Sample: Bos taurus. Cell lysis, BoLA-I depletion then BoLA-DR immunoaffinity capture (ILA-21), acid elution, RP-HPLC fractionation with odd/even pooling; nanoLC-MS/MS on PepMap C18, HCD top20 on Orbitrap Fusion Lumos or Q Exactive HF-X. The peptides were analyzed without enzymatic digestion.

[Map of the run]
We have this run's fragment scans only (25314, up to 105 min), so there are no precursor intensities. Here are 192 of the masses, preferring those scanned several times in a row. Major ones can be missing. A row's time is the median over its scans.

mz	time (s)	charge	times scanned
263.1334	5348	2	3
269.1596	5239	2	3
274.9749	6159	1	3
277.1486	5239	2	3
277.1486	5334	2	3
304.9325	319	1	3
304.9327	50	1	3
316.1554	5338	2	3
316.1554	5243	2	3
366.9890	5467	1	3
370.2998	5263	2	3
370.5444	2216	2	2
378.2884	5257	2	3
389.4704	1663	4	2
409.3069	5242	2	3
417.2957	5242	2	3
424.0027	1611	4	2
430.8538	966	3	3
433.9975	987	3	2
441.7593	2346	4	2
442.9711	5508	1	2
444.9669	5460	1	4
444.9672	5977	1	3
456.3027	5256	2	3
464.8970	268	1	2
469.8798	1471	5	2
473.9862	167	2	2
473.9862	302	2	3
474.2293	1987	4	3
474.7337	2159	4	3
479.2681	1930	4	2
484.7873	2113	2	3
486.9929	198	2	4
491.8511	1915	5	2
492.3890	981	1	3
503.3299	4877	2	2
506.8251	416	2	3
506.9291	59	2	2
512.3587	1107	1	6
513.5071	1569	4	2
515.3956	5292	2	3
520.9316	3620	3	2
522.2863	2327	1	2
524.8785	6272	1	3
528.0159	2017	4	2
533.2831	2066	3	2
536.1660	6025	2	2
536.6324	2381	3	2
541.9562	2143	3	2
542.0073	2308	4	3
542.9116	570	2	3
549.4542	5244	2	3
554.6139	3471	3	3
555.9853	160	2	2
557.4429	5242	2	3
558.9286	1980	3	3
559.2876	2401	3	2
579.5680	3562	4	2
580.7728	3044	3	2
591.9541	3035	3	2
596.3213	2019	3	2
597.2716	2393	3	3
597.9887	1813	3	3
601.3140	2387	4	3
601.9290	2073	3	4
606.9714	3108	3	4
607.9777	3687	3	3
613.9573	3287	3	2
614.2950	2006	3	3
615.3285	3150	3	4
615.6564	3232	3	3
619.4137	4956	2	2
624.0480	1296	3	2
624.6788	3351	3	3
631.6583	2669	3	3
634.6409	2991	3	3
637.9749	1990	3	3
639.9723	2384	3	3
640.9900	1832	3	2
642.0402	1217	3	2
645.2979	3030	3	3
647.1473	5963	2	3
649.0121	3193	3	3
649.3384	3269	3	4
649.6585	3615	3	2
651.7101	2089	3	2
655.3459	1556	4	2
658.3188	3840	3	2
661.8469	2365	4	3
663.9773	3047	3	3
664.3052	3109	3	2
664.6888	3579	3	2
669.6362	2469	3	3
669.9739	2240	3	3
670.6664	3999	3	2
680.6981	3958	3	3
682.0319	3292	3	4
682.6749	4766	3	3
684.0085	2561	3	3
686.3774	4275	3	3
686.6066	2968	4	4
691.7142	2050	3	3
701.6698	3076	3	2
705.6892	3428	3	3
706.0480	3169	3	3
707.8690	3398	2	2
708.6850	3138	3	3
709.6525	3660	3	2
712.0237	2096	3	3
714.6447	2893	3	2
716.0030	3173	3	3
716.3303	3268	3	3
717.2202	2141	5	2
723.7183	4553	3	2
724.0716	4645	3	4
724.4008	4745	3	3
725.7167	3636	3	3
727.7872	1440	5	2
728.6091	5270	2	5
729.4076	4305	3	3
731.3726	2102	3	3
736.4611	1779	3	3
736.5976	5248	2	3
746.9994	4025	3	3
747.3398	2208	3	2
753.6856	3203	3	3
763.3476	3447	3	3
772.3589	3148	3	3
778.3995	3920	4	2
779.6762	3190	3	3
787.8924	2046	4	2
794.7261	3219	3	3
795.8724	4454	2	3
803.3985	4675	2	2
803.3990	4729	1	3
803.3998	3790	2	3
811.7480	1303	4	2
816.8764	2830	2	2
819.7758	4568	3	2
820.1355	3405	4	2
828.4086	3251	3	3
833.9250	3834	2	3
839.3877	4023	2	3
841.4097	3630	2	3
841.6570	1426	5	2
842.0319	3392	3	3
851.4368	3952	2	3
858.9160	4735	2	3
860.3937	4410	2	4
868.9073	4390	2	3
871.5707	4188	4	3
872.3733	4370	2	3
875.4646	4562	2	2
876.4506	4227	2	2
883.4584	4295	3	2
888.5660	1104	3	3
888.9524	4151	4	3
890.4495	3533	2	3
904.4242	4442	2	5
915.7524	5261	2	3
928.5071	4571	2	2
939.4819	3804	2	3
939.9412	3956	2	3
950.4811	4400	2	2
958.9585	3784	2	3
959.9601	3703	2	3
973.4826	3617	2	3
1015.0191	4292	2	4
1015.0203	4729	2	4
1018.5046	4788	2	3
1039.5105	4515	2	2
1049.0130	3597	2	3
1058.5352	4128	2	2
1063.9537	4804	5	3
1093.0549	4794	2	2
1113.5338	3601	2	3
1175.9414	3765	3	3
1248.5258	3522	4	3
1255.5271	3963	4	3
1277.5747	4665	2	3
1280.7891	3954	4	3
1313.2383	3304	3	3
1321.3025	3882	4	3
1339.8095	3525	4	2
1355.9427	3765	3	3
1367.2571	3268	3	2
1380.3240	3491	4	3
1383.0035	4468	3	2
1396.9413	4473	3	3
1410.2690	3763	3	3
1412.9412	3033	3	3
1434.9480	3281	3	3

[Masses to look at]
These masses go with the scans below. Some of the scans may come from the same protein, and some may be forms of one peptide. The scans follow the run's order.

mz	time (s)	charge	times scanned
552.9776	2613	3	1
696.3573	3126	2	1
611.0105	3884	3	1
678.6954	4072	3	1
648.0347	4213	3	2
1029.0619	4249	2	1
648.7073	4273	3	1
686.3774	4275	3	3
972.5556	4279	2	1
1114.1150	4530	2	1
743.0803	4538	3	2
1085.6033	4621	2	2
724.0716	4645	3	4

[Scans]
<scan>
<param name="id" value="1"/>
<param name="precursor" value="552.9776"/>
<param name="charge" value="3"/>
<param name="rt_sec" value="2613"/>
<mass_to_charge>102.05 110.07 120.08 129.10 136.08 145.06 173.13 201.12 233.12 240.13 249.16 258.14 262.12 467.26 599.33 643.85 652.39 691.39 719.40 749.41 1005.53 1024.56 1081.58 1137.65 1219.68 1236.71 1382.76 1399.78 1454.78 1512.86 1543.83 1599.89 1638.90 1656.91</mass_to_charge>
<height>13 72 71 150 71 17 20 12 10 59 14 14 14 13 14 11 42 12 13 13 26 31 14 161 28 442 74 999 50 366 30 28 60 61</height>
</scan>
Best candidate: GSLYVLTRDGRVHAL
Estimated probability: 0.99
From: Vacuolar protein sorting-associated protein 11 homolog (VPS11, Q24K07)
Labelled peaks: immonium H 110.07, immonium Y 136.08, b2 145.06, int. SL-CO 173.13, int. SL 201.12, b3-H2O 240.13, b3 258.14, y12 3+ 467.26, y6 652.39, y12-H2O 2+ 691.39, y7-H2O 749.41, b9 1005.53, y9 1024.56, y10 1137.65, y11-NH3 1219.68, y11 1236.71, y12-NH3 1382.76, y12 1399.78, b13 1454.78, y13 1512.86, y14 1599.89, precursor 1656.91

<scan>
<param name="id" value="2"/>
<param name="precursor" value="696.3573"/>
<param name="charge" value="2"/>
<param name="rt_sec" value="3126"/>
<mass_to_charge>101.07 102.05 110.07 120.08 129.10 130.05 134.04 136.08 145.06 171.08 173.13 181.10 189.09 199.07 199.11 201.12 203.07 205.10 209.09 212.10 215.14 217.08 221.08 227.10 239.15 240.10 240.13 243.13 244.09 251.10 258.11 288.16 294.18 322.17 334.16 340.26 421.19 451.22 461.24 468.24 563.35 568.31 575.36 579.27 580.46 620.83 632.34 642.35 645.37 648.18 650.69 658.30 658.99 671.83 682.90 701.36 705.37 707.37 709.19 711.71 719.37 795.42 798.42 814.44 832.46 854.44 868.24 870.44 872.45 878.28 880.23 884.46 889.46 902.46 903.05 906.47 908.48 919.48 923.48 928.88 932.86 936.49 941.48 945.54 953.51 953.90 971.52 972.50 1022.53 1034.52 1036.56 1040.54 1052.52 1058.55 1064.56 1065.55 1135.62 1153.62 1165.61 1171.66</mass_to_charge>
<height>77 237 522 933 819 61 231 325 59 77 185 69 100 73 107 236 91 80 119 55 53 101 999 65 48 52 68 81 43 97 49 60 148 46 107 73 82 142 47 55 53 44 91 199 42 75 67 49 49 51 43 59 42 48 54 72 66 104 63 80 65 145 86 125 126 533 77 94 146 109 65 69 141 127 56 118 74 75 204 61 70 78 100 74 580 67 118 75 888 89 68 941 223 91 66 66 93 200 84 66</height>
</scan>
Best candidate: EPIEQKFVSISD
Estimated probability: 0.99
From: Rab GDP dissociation inhibitor beta (GDI2, P50397)
Labelled peaks: immonium Q 101.07, a1 102.05, immonium F 120.08, y1 134.04, int. SI-CO 173.13, a2 199.11, int. SI 201.12, y2-H2O 203.07, b2-H2O 209.09, int. IE-CO 215.14, y2 221.08, b2 227.10, int. EQ-H2O 240.10, int. IE 243.13, int. EQ 258.11, int. SIS 288.16, b3-H2O 322.17, y3 334.16, y4 421.19, b4-H2O 451.22, int. PIEQ 468.24, b5-H2O 579.27, b11-H2O 2+ 620.83, b6-H2O 707.37, y7 795.42, b7-H2O 854.44, b7 872.45, y8-NH3 906.47, y8 923.48, b8-H2O 953.51, b8 971.52, y9-H2O 1034.52, b9-H2O 1040.54, y9 1052.52, b9 1058.55, b10-H2O 1153.62, y10 1165.61

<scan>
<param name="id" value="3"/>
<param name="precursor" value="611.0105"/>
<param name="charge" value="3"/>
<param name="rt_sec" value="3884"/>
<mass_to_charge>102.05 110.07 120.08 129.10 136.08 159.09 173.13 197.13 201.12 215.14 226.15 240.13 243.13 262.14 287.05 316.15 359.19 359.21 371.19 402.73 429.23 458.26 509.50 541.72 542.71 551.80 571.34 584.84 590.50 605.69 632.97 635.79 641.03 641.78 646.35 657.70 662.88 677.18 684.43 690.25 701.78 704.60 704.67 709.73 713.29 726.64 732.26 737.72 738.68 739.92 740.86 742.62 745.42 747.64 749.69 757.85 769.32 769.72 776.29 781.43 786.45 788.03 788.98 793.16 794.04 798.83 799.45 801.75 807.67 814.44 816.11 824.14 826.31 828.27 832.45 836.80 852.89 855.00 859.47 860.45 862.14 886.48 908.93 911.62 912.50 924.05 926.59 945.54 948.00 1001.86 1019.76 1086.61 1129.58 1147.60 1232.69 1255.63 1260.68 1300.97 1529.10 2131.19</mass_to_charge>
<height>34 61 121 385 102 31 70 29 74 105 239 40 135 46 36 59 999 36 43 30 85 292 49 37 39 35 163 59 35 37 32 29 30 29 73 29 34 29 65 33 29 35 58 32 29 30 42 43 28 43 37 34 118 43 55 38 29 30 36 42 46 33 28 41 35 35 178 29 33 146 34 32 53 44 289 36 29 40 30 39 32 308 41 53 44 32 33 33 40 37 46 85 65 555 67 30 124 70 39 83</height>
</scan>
Best candidate: IEQKFVSISDLLVPKD
Estimated probability: 0.99
From: Rab GDP dissociation inhibitor beta (GDI2, P50397)
Labelled peaks: immonium E 102.05, immonium F 120.08, int. SI-CO 173.13, int. VP 197.13, int. SI 201.12, a2 215.14, int. PK 226.15, b2 243.13, y2 262.14, int. ISD 316.15, y3 359.19, b3 371.19, int. ISDL 429.23, y4 458.26, y5 571.34, b5 646.35, y6 684.43, b6 745.42, y7 799.45, b7-H2O 814.44, b7 832.45, y15 2+ 859.47, y8 886.48, b8 945.54, y10 1086.61, b10-H2O 1129.58, b10 1147.60, a11 1232.69, b11 1260.68

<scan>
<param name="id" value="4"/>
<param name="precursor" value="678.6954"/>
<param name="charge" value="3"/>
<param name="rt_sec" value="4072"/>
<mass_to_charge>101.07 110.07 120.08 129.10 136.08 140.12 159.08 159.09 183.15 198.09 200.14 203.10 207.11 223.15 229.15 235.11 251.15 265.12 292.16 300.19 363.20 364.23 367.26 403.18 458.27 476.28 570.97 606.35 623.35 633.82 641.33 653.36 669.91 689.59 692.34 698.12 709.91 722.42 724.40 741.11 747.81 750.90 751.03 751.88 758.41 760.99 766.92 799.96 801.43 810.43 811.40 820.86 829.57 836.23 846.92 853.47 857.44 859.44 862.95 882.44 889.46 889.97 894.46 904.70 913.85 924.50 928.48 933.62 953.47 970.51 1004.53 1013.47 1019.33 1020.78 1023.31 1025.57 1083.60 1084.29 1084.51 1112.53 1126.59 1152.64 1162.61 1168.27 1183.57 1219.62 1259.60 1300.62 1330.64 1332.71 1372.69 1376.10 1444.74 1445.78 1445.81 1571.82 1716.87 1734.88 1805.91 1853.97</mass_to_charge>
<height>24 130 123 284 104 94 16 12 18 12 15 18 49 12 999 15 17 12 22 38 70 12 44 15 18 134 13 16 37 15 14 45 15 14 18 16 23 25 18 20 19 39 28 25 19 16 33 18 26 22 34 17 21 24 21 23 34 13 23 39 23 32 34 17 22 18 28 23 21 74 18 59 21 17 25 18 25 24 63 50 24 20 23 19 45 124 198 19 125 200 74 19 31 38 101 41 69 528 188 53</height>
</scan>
Best candidate: AYKIFVMATHGLLSSDAPL
Estimated probability: 0.99
From: Phosphoribosyl pyrophosphate synthase-associated protein 2 (PRPSAP2, A2VDS0)
Labelled peaks: immonium H 110.07, immonium F 120.08, immonium Y 136.08, a2 207.11, y2 229.15, b2 235.11, int. YK 292.16, y3 300.19, b3 363.20, int. LSSD 403.18, b4-H2O 458.27, b4 476.28, b5 623.35, b6 722.42, b14 2+ 766.92, b15-H2O 2+ 801.43, b15 2+ 810.43, b7 853.47, b16-NH3 2+ 859.44, b17-H2O 2+ 894.46, b8 924.50, b10 1162.61, b11 1219.62, b12 1332.71, b13 1445.81, b16-H2O 1716.87, b16 1734.88, b17 1805.91

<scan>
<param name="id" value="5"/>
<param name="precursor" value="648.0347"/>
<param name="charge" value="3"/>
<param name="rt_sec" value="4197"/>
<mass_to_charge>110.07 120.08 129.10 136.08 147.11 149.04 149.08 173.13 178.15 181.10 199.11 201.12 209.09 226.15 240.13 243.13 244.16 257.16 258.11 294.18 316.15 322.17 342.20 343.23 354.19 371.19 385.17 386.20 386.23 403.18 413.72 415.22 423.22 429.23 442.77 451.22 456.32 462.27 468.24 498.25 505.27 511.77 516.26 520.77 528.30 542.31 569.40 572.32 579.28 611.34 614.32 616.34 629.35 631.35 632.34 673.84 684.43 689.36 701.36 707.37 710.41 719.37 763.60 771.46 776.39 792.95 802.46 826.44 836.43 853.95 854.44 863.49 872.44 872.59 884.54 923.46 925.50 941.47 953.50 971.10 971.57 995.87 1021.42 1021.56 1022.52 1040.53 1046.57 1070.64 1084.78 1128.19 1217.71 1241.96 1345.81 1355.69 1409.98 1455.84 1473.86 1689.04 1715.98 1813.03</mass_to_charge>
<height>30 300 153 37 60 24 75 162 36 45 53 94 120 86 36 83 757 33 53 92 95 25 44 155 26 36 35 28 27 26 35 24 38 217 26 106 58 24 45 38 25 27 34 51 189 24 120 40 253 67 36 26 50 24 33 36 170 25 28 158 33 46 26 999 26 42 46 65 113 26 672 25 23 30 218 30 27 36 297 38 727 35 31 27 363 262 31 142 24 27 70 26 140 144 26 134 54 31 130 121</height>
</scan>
Against scan 2, the neutral mass is about 550.38 Da heavier. The peaks in common include scan 2's b7. Moved by the same mass: that scan's y1 to 684.43 (y6 here), y2 to 771.46 (y7 here), y3 to 884.54 (y8 here), y4 to 971.57 (y9 here), y7 to 1345.81 (y12 here).
Best candidate: EPIEQKFVSISDLLVPK
Estimated probability: 0.99
From: Rab GDP dissociation inhibitor beta (GDI2, P50397)
Labelled peaks: immonium F 120.08, y1-H2O 129.10, y1 147.11, int. SI-CO 173.13, a2 199.11, int. SI 201.12, b2-H2O 209.09, y2-H2O 226.15, int. IE 243.13, y2 244.16, int. QK 257.16, int. EQ 258.11, int. ISD 316.15, b3-H2O 322.17, int. DLL 342.20, y3 343.23, b6-H2O 2+ 354.19, int. IEQ 371.19, int. EQK 386.20, y7 2+ 386.23, int. SISD 403.18, int. ISDL 429.23, y8 2+ 442.77, b4-H2O 451.22, y4 456.32, int. KFVS 462.27, int. PIEQ 468.24, b9-H2O 2+ 520.77, y5 569.40, b5-H2O 579.28, y6 684.43, b6-H2O 707.37, y7 771.46, y14-H2O 2+ 792.95, b7-H2O 854.44, b7 872.44, y8 884.54, b8-H2O 953.50, y9 971.57, b9-H2O 1040.53, y10 1070.64, y11 1217.71, y12 1345.81, b12-H2O 1355.69, y13-H2O 1455.84, y13 1473.86, y15 1715.98, y16 1813.03

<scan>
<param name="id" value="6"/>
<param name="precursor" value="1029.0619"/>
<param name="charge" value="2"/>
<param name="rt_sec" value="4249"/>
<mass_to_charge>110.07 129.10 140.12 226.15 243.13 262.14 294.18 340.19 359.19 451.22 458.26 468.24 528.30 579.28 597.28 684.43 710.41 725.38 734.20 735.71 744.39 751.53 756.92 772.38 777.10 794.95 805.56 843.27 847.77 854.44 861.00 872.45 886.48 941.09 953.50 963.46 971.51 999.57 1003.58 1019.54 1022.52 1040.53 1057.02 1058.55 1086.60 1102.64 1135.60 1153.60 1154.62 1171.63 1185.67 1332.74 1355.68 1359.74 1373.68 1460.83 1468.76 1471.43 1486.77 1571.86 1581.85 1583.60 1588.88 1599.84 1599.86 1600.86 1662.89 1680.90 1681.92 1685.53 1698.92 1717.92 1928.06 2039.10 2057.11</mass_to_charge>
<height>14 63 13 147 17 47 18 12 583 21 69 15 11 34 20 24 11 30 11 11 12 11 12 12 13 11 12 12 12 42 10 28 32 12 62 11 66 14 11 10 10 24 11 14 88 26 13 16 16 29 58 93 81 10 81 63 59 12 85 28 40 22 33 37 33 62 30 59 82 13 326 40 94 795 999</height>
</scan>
Compared with scan 5, the neutral mass is about 115.03 Da heavier. The peaks in common include that scan's b7. Moved by the same mass: that scan's y1 to 262.14 (y2 here), y2 to 359.19 (y3 here), y3 to 458.26 (y4 here), y5 to 684.43 (y6 here), y7 to 886.48 (y8 here).
Best candidate: EPIEQKFVSISDLLVPKD
Estimated probability: 0.99
From: Rab GDP dissociation inhibitor beta (GDI2, P50397)
Labelled peaks: int. PK 226.15, int. IE 243.13, y2 262.14, b3 340.19, y3 359.19, b4-H2O 451.22, y4 458.26, int. PIEQ 468.24, b5-H2O 579.28, b5 597.28, y6 684.43, b6 725.38, y14 2+ 794.95, b7-H2O 854.44, b7 872.45, y8 886.48, b8-H2O 953.50, b8 971.51, y9 999.57, b9-H2O 1040.53, b9 1058.55, y10 1086.60, b10 1171.63, y11 1185.67, y12 1332.74, b12-H2O 1355.68, b12 1373.68, y13 1460.83, b13-H2O 1468.76, b13 1486.77, y14-NH3 1571.86, b14-H2O 1581.85, y14 1588.88, b14 1599.86, b14 isotope 1600.86, b15-H2O 1680.90, b15-H2O isotope 1681.92, b15 1698.92, y15 1717.92, y17 1928.06, precursor 2057.11

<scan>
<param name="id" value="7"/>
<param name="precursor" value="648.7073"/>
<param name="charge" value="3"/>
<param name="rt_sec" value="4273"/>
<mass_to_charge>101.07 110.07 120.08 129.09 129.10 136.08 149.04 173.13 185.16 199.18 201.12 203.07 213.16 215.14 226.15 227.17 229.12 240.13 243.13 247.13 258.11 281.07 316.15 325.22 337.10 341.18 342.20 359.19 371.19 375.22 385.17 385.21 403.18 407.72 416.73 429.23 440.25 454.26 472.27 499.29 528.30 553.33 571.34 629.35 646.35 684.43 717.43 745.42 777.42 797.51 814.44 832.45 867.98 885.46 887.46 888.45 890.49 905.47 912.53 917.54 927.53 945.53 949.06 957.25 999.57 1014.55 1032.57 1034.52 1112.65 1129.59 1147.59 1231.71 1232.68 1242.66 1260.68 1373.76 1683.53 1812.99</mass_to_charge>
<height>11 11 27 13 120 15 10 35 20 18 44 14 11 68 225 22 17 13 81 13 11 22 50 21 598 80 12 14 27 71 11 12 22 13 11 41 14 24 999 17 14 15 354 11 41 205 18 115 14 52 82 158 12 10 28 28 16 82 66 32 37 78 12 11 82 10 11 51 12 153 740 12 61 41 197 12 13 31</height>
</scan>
Against scan 3, the neutral mass is about 113.09 Da heavier. Recurring here: that scan's b2, b3, b5, b6, b7, b8, b10 and b11. Shifted by that mass: scan 3's y2 to 375.22 (y3 here), y3 to 472.27 (y4 here), y4 to 571.34 (y5 here), y5 to 684.43 (y6 here), y6 to 797.51 (y7 here).
Best candidate: IEQKFVSISDLLVPKDL
Estimated probability: 0.99
From: Rab GDP dissociation inhibitor beta (GDI2, P50397)
Labelled peaks: immonium Q 101.07, immonium F 120.08, int. SI-CO 173.13, int. LV-CO 185.16, int. LL-CO 199.18, int. SI 201.12, int. SD 203.07, int. LV 213.16, a2 215.14, int. PK 226.15, int. LL 227.17, y2-H2O 229.12, b2 243.13, y2 247.13, int. EQ 258.11, int. ISD 316.15, int. VPK 325.22, int. PKD 341.18, int. DLL 342.20, b3 371.19, y3 375.22, int. SISD 403.18, b7-H2O 2+ 407.72, b7 2+ 416.73, int. ISDL 429.23, int. VPKD 440.25, y4-H2O 454.26, y4 472.27, b4 499.29, y5-H2O 553.33, y5 571.34, b5 646.35, y6 684.43, a6 717.43, b6 745.42, y7 797.51, b7-H2O 814.44, b7 832.45, y8 912.53, a8 917.54, b8-H2O 927.53, b8 945.53, y9 999.57, b9-H2O 1014.55, b9 1032.57, y10 1112.65, b10-H2O 1129.59, b10 1147.59, a11 1232.68, b11-H2O 1242.66, b11 1260.68, b12 1373.76, b16 1812.99

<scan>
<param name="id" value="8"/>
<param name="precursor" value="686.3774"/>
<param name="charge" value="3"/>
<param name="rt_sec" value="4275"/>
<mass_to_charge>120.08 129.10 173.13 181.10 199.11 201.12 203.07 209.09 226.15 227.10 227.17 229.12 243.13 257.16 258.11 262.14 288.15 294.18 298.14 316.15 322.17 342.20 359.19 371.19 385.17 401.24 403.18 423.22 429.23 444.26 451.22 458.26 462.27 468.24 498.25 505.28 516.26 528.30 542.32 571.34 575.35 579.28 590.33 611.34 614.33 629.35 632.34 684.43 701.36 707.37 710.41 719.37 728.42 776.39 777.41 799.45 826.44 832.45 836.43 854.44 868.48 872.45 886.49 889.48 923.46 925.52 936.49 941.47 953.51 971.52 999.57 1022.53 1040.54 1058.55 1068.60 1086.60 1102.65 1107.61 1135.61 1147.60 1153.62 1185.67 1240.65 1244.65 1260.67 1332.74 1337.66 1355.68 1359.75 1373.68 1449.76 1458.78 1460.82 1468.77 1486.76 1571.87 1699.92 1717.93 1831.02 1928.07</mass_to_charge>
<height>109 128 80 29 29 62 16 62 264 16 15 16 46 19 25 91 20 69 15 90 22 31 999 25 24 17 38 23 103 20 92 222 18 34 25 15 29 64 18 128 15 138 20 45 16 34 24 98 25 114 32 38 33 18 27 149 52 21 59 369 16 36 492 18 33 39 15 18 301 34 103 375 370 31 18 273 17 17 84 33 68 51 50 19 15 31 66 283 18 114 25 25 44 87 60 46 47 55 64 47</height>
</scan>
Same neutral mass as scan 6, in a different charge state and at about the same time. Shared peaks include that scan's y8, y9, y10, y11, y12, y13, y15 and y17.
Best candidate: EPIEQKFVSISDLLVPKD
Estimated probability: 0.99
From: Rab GDP dissociation inhibitor beta (GDI2, P50397)
Labelled peaks: immonium F 120.08, int. SI-CO 173.13, a2 199.11, int. SI 201.12, int. SD 203.07, b2-H2O 209.09, int. PK 226.15, b2 227.10, int. LL 227.17, int. DL 229.12, int. IE 243.13, int. QK 257.16, int. EQ 258.11, y2 262.14, int. SIS 288.15, int. ISD-H2O 298.14, int. ISD 316.15, b3-H2O 322.17, int. DLL 342.20, y3 359.19, int. IEQ 371.19, int. SISD 403.18, int. ISDL 429.23, b4-H2O 451.22, y4 458.26, int. KFVS 462.27, int. PIEQ 468.24, y5 571.34, b5-H2O 579.28, y6 684.43, b6-H2O 707.37, y7 799.45, b7-H2O 854.44, y8-H2O 868.48, b7 872.45, y8 886.49, b16-H2O 2+ 889.48, b8-H2O 953.51, b8 971.52, y9 999.57, b9-H2O 1040.54, b9 1058.55, y10-H2O 1068.60, y10 1086.60, b10-H2O 1153.62, y11 1185.67, b11-H2O 1240.65, y12 1332.74, b12-H2O 1355.68, b12 1373.68, a13 1458.78, y13 1460.82, b13-H2O 1468.77, b13 1486.76, y14-NH3 1571.87, y15-H2O 1699.92, y15 1717.93, y16 1831.02, y17 1928.07

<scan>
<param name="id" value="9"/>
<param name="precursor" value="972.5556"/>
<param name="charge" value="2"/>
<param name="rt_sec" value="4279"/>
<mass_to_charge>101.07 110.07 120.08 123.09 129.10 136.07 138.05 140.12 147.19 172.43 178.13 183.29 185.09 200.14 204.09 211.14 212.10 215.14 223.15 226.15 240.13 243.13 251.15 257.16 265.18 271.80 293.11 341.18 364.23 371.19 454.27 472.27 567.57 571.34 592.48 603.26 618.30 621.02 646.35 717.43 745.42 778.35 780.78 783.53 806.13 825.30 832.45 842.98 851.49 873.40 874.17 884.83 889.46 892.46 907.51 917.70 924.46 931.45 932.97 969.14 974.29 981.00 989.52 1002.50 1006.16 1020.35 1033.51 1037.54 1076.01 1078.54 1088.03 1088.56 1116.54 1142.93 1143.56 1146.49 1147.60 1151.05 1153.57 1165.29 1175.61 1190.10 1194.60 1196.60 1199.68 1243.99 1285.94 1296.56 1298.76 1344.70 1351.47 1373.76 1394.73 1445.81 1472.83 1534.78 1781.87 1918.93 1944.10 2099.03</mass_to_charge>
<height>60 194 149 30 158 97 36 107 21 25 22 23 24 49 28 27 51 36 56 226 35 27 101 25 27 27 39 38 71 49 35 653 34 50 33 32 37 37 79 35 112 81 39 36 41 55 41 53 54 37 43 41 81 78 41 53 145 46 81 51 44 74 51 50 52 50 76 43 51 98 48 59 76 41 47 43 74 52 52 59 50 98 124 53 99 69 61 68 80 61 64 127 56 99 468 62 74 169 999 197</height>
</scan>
Same neutral mass as scan 7, in a different charge state and at about the same time. The peaks in common include scan 7's b3, b5, b6, b7, b10, b12, y4 and y5.
Best candidate: IEQKFVSISDLLVPKDL
Estimated probability: 0.99
From: Rab GDP dissociation inhibitor beta (GDI2, P50397)
Labelled peaks: immonium Q 101.07, immonium F 120.08, a2 215.14, b2 243.13, int. PKD 341.18, b3 371.19, y4-H2O 454.27, y4 472.27, y5 571.34, b5 646.35, a6 717.43, b6 745.42, b7 832.45, y15-NH3 2+ 842.98, y15 2+ 851.49, b10 1147.60, y11 1199.68, y12 1298.76, b12 1373.76, y13 1445.81, b13 1472.83, precursor 1944.10

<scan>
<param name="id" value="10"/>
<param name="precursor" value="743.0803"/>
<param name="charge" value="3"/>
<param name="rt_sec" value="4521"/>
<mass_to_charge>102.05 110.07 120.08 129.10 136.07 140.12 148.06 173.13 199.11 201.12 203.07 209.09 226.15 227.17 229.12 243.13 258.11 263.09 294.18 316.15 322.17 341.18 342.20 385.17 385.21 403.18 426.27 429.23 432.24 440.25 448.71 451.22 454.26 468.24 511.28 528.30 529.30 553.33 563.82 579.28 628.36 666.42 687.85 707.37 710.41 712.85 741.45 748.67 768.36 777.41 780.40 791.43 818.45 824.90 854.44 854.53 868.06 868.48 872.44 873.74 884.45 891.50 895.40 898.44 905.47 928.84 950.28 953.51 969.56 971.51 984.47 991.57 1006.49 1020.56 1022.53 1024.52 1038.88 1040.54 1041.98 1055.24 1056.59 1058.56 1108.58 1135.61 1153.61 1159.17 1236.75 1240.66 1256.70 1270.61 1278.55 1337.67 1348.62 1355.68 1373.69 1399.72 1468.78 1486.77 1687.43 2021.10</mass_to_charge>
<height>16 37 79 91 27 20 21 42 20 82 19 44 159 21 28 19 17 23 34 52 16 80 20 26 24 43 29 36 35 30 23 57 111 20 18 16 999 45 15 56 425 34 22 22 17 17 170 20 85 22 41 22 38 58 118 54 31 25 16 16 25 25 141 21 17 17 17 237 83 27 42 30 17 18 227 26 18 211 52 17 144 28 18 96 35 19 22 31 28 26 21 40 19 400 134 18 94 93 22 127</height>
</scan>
Compared with scan 8, this peptide measures about 170.11 Da heavier. Shared peaks include that scan's b7, b8, b12 and b13. Moved by the same mass: scan 8's y2 to 432.24 (y4 here), y3 to 529.30 (y5 here), y4 to 628.36 (y6 here), y5 to 741.45 (y7 here), y6 to 854.53 (y8 here).
Best candidate: EPIEQKFVSISDLLVPKDLG
Estimated probability: 0.99
From: Rab GDP dissociation inhibitor beta (GDI2, P50397)
Labelled peaks: a1 102.05, immonium F 120.08, int. SI-CO 173.13, a2 199.11, int. SI 201.12, int. SD 203.07, b2-H2O 209.09, int. PK 226.15, int. LL 227.17, int. DL 229.12, int. IE 243.13, int. EQ 258.11, int. ISD 316.15, b3-H2O 322.17, int. PKD 341.18, int. DLL 342.20, int. SISD 403.18, int. ISDL 429.23, y4 432.24, int. VPKD 440.25, b4-H2O 451.22, int. PKDL 454.26, int. PIEQ 468.24, y5-H2O 511.28, y5 529.30, b5-H2O 579.28, y6 628.36, b6-H2O 707.37, y7 741.45, b14-H2O 2+ 791.43, b7-H2O 854.44, y8 854.53, b7 872.44, b8-H2O 953.51, y9 969.56, b8 971.51, b9-H2O 1040.54, y10 1056.59, b10-H2O 1153.61, b11-H2O 1240.66, y12 1256.70, b12-H2O 1355.68, b12 1373.69, b13-H2O 1468.78, b13 1486.77, b18-H2O 2021.10

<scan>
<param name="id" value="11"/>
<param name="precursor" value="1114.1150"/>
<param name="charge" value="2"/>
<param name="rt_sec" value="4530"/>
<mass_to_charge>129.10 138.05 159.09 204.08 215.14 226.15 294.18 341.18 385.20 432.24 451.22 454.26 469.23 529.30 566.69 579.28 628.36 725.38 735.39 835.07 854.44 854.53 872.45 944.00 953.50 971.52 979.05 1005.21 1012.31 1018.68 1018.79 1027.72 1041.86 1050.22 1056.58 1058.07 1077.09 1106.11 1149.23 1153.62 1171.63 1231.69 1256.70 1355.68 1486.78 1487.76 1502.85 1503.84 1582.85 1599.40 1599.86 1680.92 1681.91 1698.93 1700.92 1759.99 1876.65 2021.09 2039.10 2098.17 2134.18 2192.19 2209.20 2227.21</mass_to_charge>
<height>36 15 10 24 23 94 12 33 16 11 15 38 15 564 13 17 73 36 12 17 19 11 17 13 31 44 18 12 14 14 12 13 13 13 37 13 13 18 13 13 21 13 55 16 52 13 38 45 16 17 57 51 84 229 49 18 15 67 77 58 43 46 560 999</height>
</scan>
The same neutral mass as scan 10, in a different charge state and at about the same time. Shared peaks include that scan's b8, b13, y4, y5, y6, y8, y10 and y12.
Best candidate: EPIEQKFVSISDLLVPKDLG
Estimated probability: 0.99
From: Rab GDP dissociation inhibitor beta (GDI2, P50397)
Labelled peaks: int. PK 226.15, int. PKD 341.18, y4 432.24, b4-H2O 451.22, int. PKDL 454.26, b4 469.23, y5 529.30, b5-H2O 579.28, y6 628.36, b6 725.38, b7-H2O 854.44, y8 854.53, b7 872.45, b8-H2O 953.50, b8 971.52, y10 1056.58, b10-H2O 1153.62, b10 1171.63, y12 1256.70, b12-H2O 1355.68, b13 1486.78, y14 1502.85, y14 isotope 1503.84, b14 1599.86, b15-H2O 1680.92, b15-NH3 1681.91, b15 1698.93, b18-H2O 2021.09, b18 2039.10, y19 2098.17, b19-H2O 2134.18, precursor 2227.21

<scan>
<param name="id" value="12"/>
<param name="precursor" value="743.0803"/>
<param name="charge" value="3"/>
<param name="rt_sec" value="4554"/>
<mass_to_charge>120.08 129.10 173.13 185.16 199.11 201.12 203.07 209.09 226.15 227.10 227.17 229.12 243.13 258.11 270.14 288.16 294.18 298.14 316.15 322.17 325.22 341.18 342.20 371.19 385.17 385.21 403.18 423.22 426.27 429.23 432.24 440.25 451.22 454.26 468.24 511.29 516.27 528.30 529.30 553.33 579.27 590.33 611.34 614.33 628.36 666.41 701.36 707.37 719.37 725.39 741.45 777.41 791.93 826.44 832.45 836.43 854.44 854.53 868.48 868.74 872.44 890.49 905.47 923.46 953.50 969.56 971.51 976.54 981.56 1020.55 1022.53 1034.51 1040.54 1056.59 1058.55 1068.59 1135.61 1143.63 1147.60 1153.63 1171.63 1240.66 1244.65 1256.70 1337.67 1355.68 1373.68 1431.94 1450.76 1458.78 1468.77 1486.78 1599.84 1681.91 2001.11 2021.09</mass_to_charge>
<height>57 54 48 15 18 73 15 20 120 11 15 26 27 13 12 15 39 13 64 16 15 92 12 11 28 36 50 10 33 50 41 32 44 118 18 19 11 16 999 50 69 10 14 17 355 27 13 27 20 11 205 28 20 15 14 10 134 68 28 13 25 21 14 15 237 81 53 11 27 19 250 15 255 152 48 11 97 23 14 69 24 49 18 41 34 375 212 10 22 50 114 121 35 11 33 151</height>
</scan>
The same precursor as scan 10. Recurring here: that scan's y4, y5, y6, y7, y8, y9, y10 and y12.
Best candidate: EPIEQKFVSISDLLVPKDLG
Estimated probability: 0.99
From: Rab GDP dissociation inhibitor beta (GDI2, P50397)
Labelled peaks: immonium F 120.08, int. SI-CO 173.13, a2 199.11, int. SI 201.12, int. SD 203.07, b2-H2O 209.09, int. PK 226.15, b2 227.10, int. LL 227.17, int. DL 229.12, int. IE 243.13, int. EQ 258.11, int. SIS-H2O 270.14, int. SIS 288.16, int. ISD-H2O 298.14, int. ISD 316.15, b3-H2O 322.17, int. VPK 325.22, int. PKD 341.18, int. DLL 342.20, int. IEQ 371.19, int. SISD 403.18, int. ISDL 429.23, y4 432.24, int. VPKD 440.25, b4-H2O 451.22, int. PKDL 454.26, int. PIEQ 468.24, y5-H2O 511.29, y5 529.30, b5-H2O 579.27, y6-NH3 611.34, y6 628.36, b6-H2O 707.37, b6 725.39, y7 741.45, b7-H2O 854.44, y8 854.53, b7 872.44, b8-H2O 953.50, y9 969.56, b8 971.51, b9-H2O 1040.54, y10 1056.59, b9 1058.55, a10 1143.63, b10-H2O 1153.63, b10 1171.63, b11-H2O 1240.66, y12 1256.70, b12-H2O 1355.68, b12 1373.68, a13 1458.78, b13-H2O 1468.77, b13 1486.78, b14 1599.84, y18 2001.11, b18-H2O 2021.09

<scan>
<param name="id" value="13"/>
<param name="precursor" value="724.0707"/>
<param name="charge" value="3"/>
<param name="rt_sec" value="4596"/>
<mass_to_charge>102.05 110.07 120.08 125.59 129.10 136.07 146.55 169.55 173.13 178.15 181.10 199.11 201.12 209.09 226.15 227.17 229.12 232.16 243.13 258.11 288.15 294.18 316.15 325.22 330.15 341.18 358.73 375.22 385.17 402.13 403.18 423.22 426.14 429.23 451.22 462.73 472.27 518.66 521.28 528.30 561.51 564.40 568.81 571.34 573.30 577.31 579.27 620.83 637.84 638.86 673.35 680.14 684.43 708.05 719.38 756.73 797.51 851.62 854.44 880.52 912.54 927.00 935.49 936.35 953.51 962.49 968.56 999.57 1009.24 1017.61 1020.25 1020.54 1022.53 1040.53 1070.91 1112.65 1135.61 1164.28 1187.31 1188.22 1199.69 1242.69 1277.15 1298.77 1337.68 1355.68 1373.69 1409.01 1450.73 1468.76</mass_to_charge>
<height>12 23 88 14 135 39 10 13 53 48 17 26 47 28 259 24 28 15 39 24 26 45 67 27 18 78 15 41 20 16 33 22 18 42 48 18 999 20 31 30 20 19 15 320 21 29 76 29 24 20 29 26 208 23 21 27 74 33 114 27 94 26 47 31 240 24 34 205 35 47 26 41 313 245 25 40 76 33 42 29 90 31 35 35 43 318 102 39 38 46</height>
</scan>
Against scan 11, this peptide measures about 57.03 Da lighter. Moved by the same mass: scan 11's y4 to 375.22 (y3 here), y5 to 472.27 (y4 here), y6 to 571.34 (y5 here), y8 to 797.51 (y7 here), y10 to 999.57 (y9 here).
Best candidate: EPIEQKFVSISDLLVPKDL
Estimated probability: 0.99
From: Rab GDP dissociation inhibitor beta (GDI2, P50397)
Labelled peaks: a1 102.05, immonium F 120.08, int. SI-CO 173.13, a2 199.11, int. SI 201.12, b2-H2O 209.09, int. PK 226.15, int. LL 227.17, y2-H2O 229.12, int. IE 243.13, int. EQ 258.11, int. SIS 288.15, int. ISD 316.15, int. VPK 325.22, int. PKD 341.18, y3 375.22, int. SISD 403.18, int. ISDL 429.23, b4-H2O 451.22, y4 472.27, y5 571.34, b10-H2O 2+ 577.31, b5-H2O 579.27, b11-H2O 2+ 620.83, y6 684.43, y7 797.51, b7-H2O 854.44, y8 912.54, b8-H2O 953.51, y9 999.57, b9-H2O 1040.53, y10 1112.65, y11 1199.69, b12-H2O 1355.68, b12 1373.69, b13-H2O 1468.76

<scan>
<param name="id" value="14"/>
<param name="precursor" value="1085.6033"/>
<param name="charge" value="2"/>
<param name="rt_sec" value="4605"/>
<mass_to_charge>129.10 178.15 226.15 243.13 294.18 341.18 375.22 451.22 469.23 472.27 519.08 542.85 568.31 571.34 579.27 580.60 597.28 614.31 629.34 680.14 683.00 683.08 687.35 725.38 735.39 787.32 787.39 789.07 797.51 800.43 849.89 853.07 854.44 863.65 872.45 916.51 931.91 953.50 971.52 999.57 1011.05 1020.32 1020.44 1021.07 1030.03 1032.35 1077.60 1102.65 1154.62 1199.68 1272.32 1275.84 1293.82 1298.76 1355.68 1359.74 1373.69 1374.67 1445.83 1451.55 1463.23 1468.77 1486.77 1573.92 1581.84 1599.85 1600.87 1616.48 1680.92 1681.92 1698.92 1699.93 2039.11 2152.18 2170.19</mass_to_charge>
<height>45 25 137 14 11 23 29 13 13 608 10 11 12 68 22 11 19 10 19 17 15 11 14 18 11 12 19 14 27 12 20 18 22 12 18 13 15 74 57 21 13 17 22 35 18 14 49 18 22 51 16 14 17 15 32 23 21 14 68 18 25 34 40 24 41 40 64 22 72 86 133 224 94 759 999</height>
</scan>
The same neutral mass as scan 13, at another charge and at about the same time. Shared peaks include scan 13's b12, y3, y4, y5, y7, y9 and y11.
Best candidate: EPIEQKFVSISDLLVPKDL
Estimated probability: 0.99
From: Rab GDP dissociation inhibitor beta (GDI2, P50397)
Labelled peaks: int. PKD 341.18, y3 375.22, b4-H2O 451.22, b4 469.23, y4 472.27, y5 571.34, b5-H2O 579.27, b5 597.28, b12 2+ 687.35, b6 725.38, y7 797.51, b14 2+ 800.43, b7-H2O 854.44, b7 872.45, b8-H2O 953.50, b8 971.52, y9 999.57, b18-H2O 2+ 1011.05, y18 2+ 1021.07, y11 1199.68, y12 1298.76, b12-H2O 1355.68, b12 1373.69, y13 1445.83, b13-H2O 1468.77, b13 1486.77, y14 1573.92, b14-H2O 1581.84, b14 1599.85, b15-H2O 1680.92, b15-H2O isotope 1681.92, b15 1698.92, b15 isotope 1699.93, b18 2039.11, precursor 2170.19

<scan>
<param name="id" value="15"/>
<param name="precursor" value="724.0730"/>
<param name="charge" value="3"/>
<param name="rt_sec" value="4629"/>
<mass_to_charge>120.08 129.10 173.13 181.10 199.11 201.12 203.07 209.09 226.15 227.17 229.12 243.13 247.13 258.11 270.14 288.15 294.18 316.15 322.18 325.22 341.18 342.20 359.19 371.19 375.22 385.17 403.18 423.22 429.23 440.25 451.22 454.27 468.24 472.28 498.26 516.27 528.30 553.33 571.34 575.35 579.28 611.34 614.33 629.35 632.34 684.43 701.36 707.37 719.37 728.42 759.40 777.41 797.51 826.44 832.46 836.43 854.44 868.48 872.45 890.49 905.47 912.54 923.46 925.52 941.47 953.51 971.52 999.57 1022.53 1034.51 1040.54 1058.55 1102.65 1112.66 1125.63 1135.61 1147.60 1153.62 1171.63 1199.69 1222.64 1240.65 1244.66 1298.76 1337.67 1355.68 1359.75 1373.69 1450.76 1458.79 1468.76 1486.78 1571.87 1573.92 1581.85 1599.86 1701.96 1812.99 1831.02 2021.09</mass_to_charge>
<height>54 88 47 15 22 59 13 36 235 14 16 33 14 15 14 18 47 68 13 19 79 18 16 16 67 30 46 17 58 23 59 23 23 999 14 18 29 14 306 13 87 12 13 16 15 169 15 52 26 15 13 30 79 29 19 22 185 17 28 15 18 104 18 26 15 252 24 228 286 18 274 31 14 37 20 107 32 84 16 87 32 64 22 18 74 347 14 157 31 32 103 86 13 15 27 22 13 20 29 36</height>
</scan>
The same neutral mass as scan 14, at another charge and at about the same time. Recurring here: scan 14's y3, y4, y5, y7, y9, y11, y12 and y14.
Best candidate: EPIEQKFVSISDLLVPKDL
Estimated probability: 0.99
From: Rab GDP dissociation inhibitor beta (GDI2, P50397)
Labelled peaks: immonium F 120.08, int. SI-CO 173.13, a2 199.11, int. SI 201.12, int. SD 203.07, b2-H2O 209.09, int. PK 226.15, int. LL 227.17, y2-H2O 229.12, int. IE 243.13, y2 247.13, int. EQ 258.11, int. SIS-H2O 270.14, int. SIS 288.15, int. ISD 316.15, b3-H2O 322.18, int. VPK 325.22, int. PKD 341.18, int. DLL 342.20, int. IEQ 371.19, y3 375.22, int. SISD 403.18, int. ISDL 429.23, int. VPKD 440.25, b4-H2O 451.22, y4-H2O 454.27, int. PIEQ 468.24, y4 472.28, y5-H2O 553.33, y5 571.34, b5-H2O 579.28, y6 684.43, b6-H2O 707.37, y7 797.51, b7-H2O 854.44, b7 872.45, y8 912.54, b8-H2O 953.51, b8 971.52, y9 999.57, b9-H2O 1040.54, b9 1058.55, y10 1112.66, b10-H2O 1153.62, b10 1171.63, y11 1199.69, b11-H2O 1240.65, y12 1298.76, b12-H2O 1355.68, b12 1373.69, a13 1458.79, b13-H2O 1468.76, b13 1486.78, a14 1571.87, y14 1573.92, b14-H2O 1581.85, b14 1599.86, y15 1701.96, y16-H2O 1812.99, y16 1831.02, b18-H2O 2021.09

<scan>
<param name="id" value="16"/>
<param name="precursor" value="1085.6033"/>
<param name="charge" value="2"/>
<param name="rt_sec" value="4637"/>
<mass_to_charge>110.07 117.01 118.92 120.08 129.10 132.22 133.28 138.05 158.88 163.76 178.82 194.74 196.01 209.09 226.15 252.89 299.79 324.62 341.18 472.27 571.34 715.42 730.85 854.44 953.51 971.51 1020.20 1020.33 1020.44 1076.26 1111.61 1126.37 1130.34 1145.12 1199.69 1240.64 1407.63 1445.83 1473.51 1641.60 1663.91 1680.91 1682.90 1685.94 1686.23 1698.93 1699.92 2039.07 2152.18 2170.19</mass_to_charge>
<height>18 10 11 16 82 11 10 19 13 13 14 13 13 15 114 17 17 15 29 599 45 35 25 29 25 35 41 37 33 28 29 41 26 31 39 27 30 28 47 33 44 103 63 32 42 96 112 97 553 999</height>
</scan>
The same precursor as scan 14. The peaks in common include scan 14's b8, b15, y4, y5, y11 and y13.
Best candidate: EPIEQKFVSISDLLVPKDL
Estimated probability: 0.90
From: Rab GDP dissociation inhibitor beta (GDI2, P50397)
Labelled peaks: immonium F 120.08, b2-H2O 209.09, int. PKD 341.18, y4 472.27, y5 571.34, b7-H2O 854.44, b8-H2O 953.51, b8 971.51, y11 1199.69, b11-H2O 1240.64, y13 1445.83, b15-H2O 1680.91, b15 1698.93, b15 isotope 1699.92, precursor 2170.19

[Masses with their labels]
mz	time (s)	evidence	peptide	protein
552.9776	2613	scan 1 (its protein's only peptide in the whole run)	GSLYVLTRDGRVHAL	VPS11 (rests on one peptide)
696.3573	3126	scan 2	EPIEQKFVSISD	GDI2
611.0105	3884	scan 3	IEQKFVSISDLLVPKD	GDI2
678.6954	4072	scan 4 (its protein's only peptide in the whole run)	AYKIFVMATHGLLSSDAPL	PRPSAP2 (rests on one peptide)
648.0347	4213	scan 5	EPIEQKFVSISDLLVPK	GDI2
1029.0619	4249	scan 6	EPIEQKFVSISDLLVPKD	GDI2
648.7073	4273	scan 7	IEQKFVSISDLLVPKDL	GDI2
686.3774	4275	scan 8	EPIEQKFVSISDLLVPKD	GDI2
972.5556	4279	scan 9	IEQKFVSISDLLVPKDL	GDI2
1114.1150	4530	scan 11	EPIEQKFVSISDLLVPKDLG	GDI2
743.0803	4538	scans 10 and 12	EPIEQKFVSISDLLVPKDLG	GDI2
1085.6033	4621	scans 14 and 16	EPIEQKFVSISDLLVPKDL	GDI2
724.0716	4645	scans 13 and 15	EPIEQKFVSISDLLVPKDL	GDI2

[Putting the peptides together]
- Scans 2, 3, 5, 6, 7, 8, 9, 10, 11, 12, 13, 14, 15 and 16: 7 peptides of Rab GDP dissociation inhibitor beta (GDI2, P50397). These scans cover residues 374-393 of its 445 residues.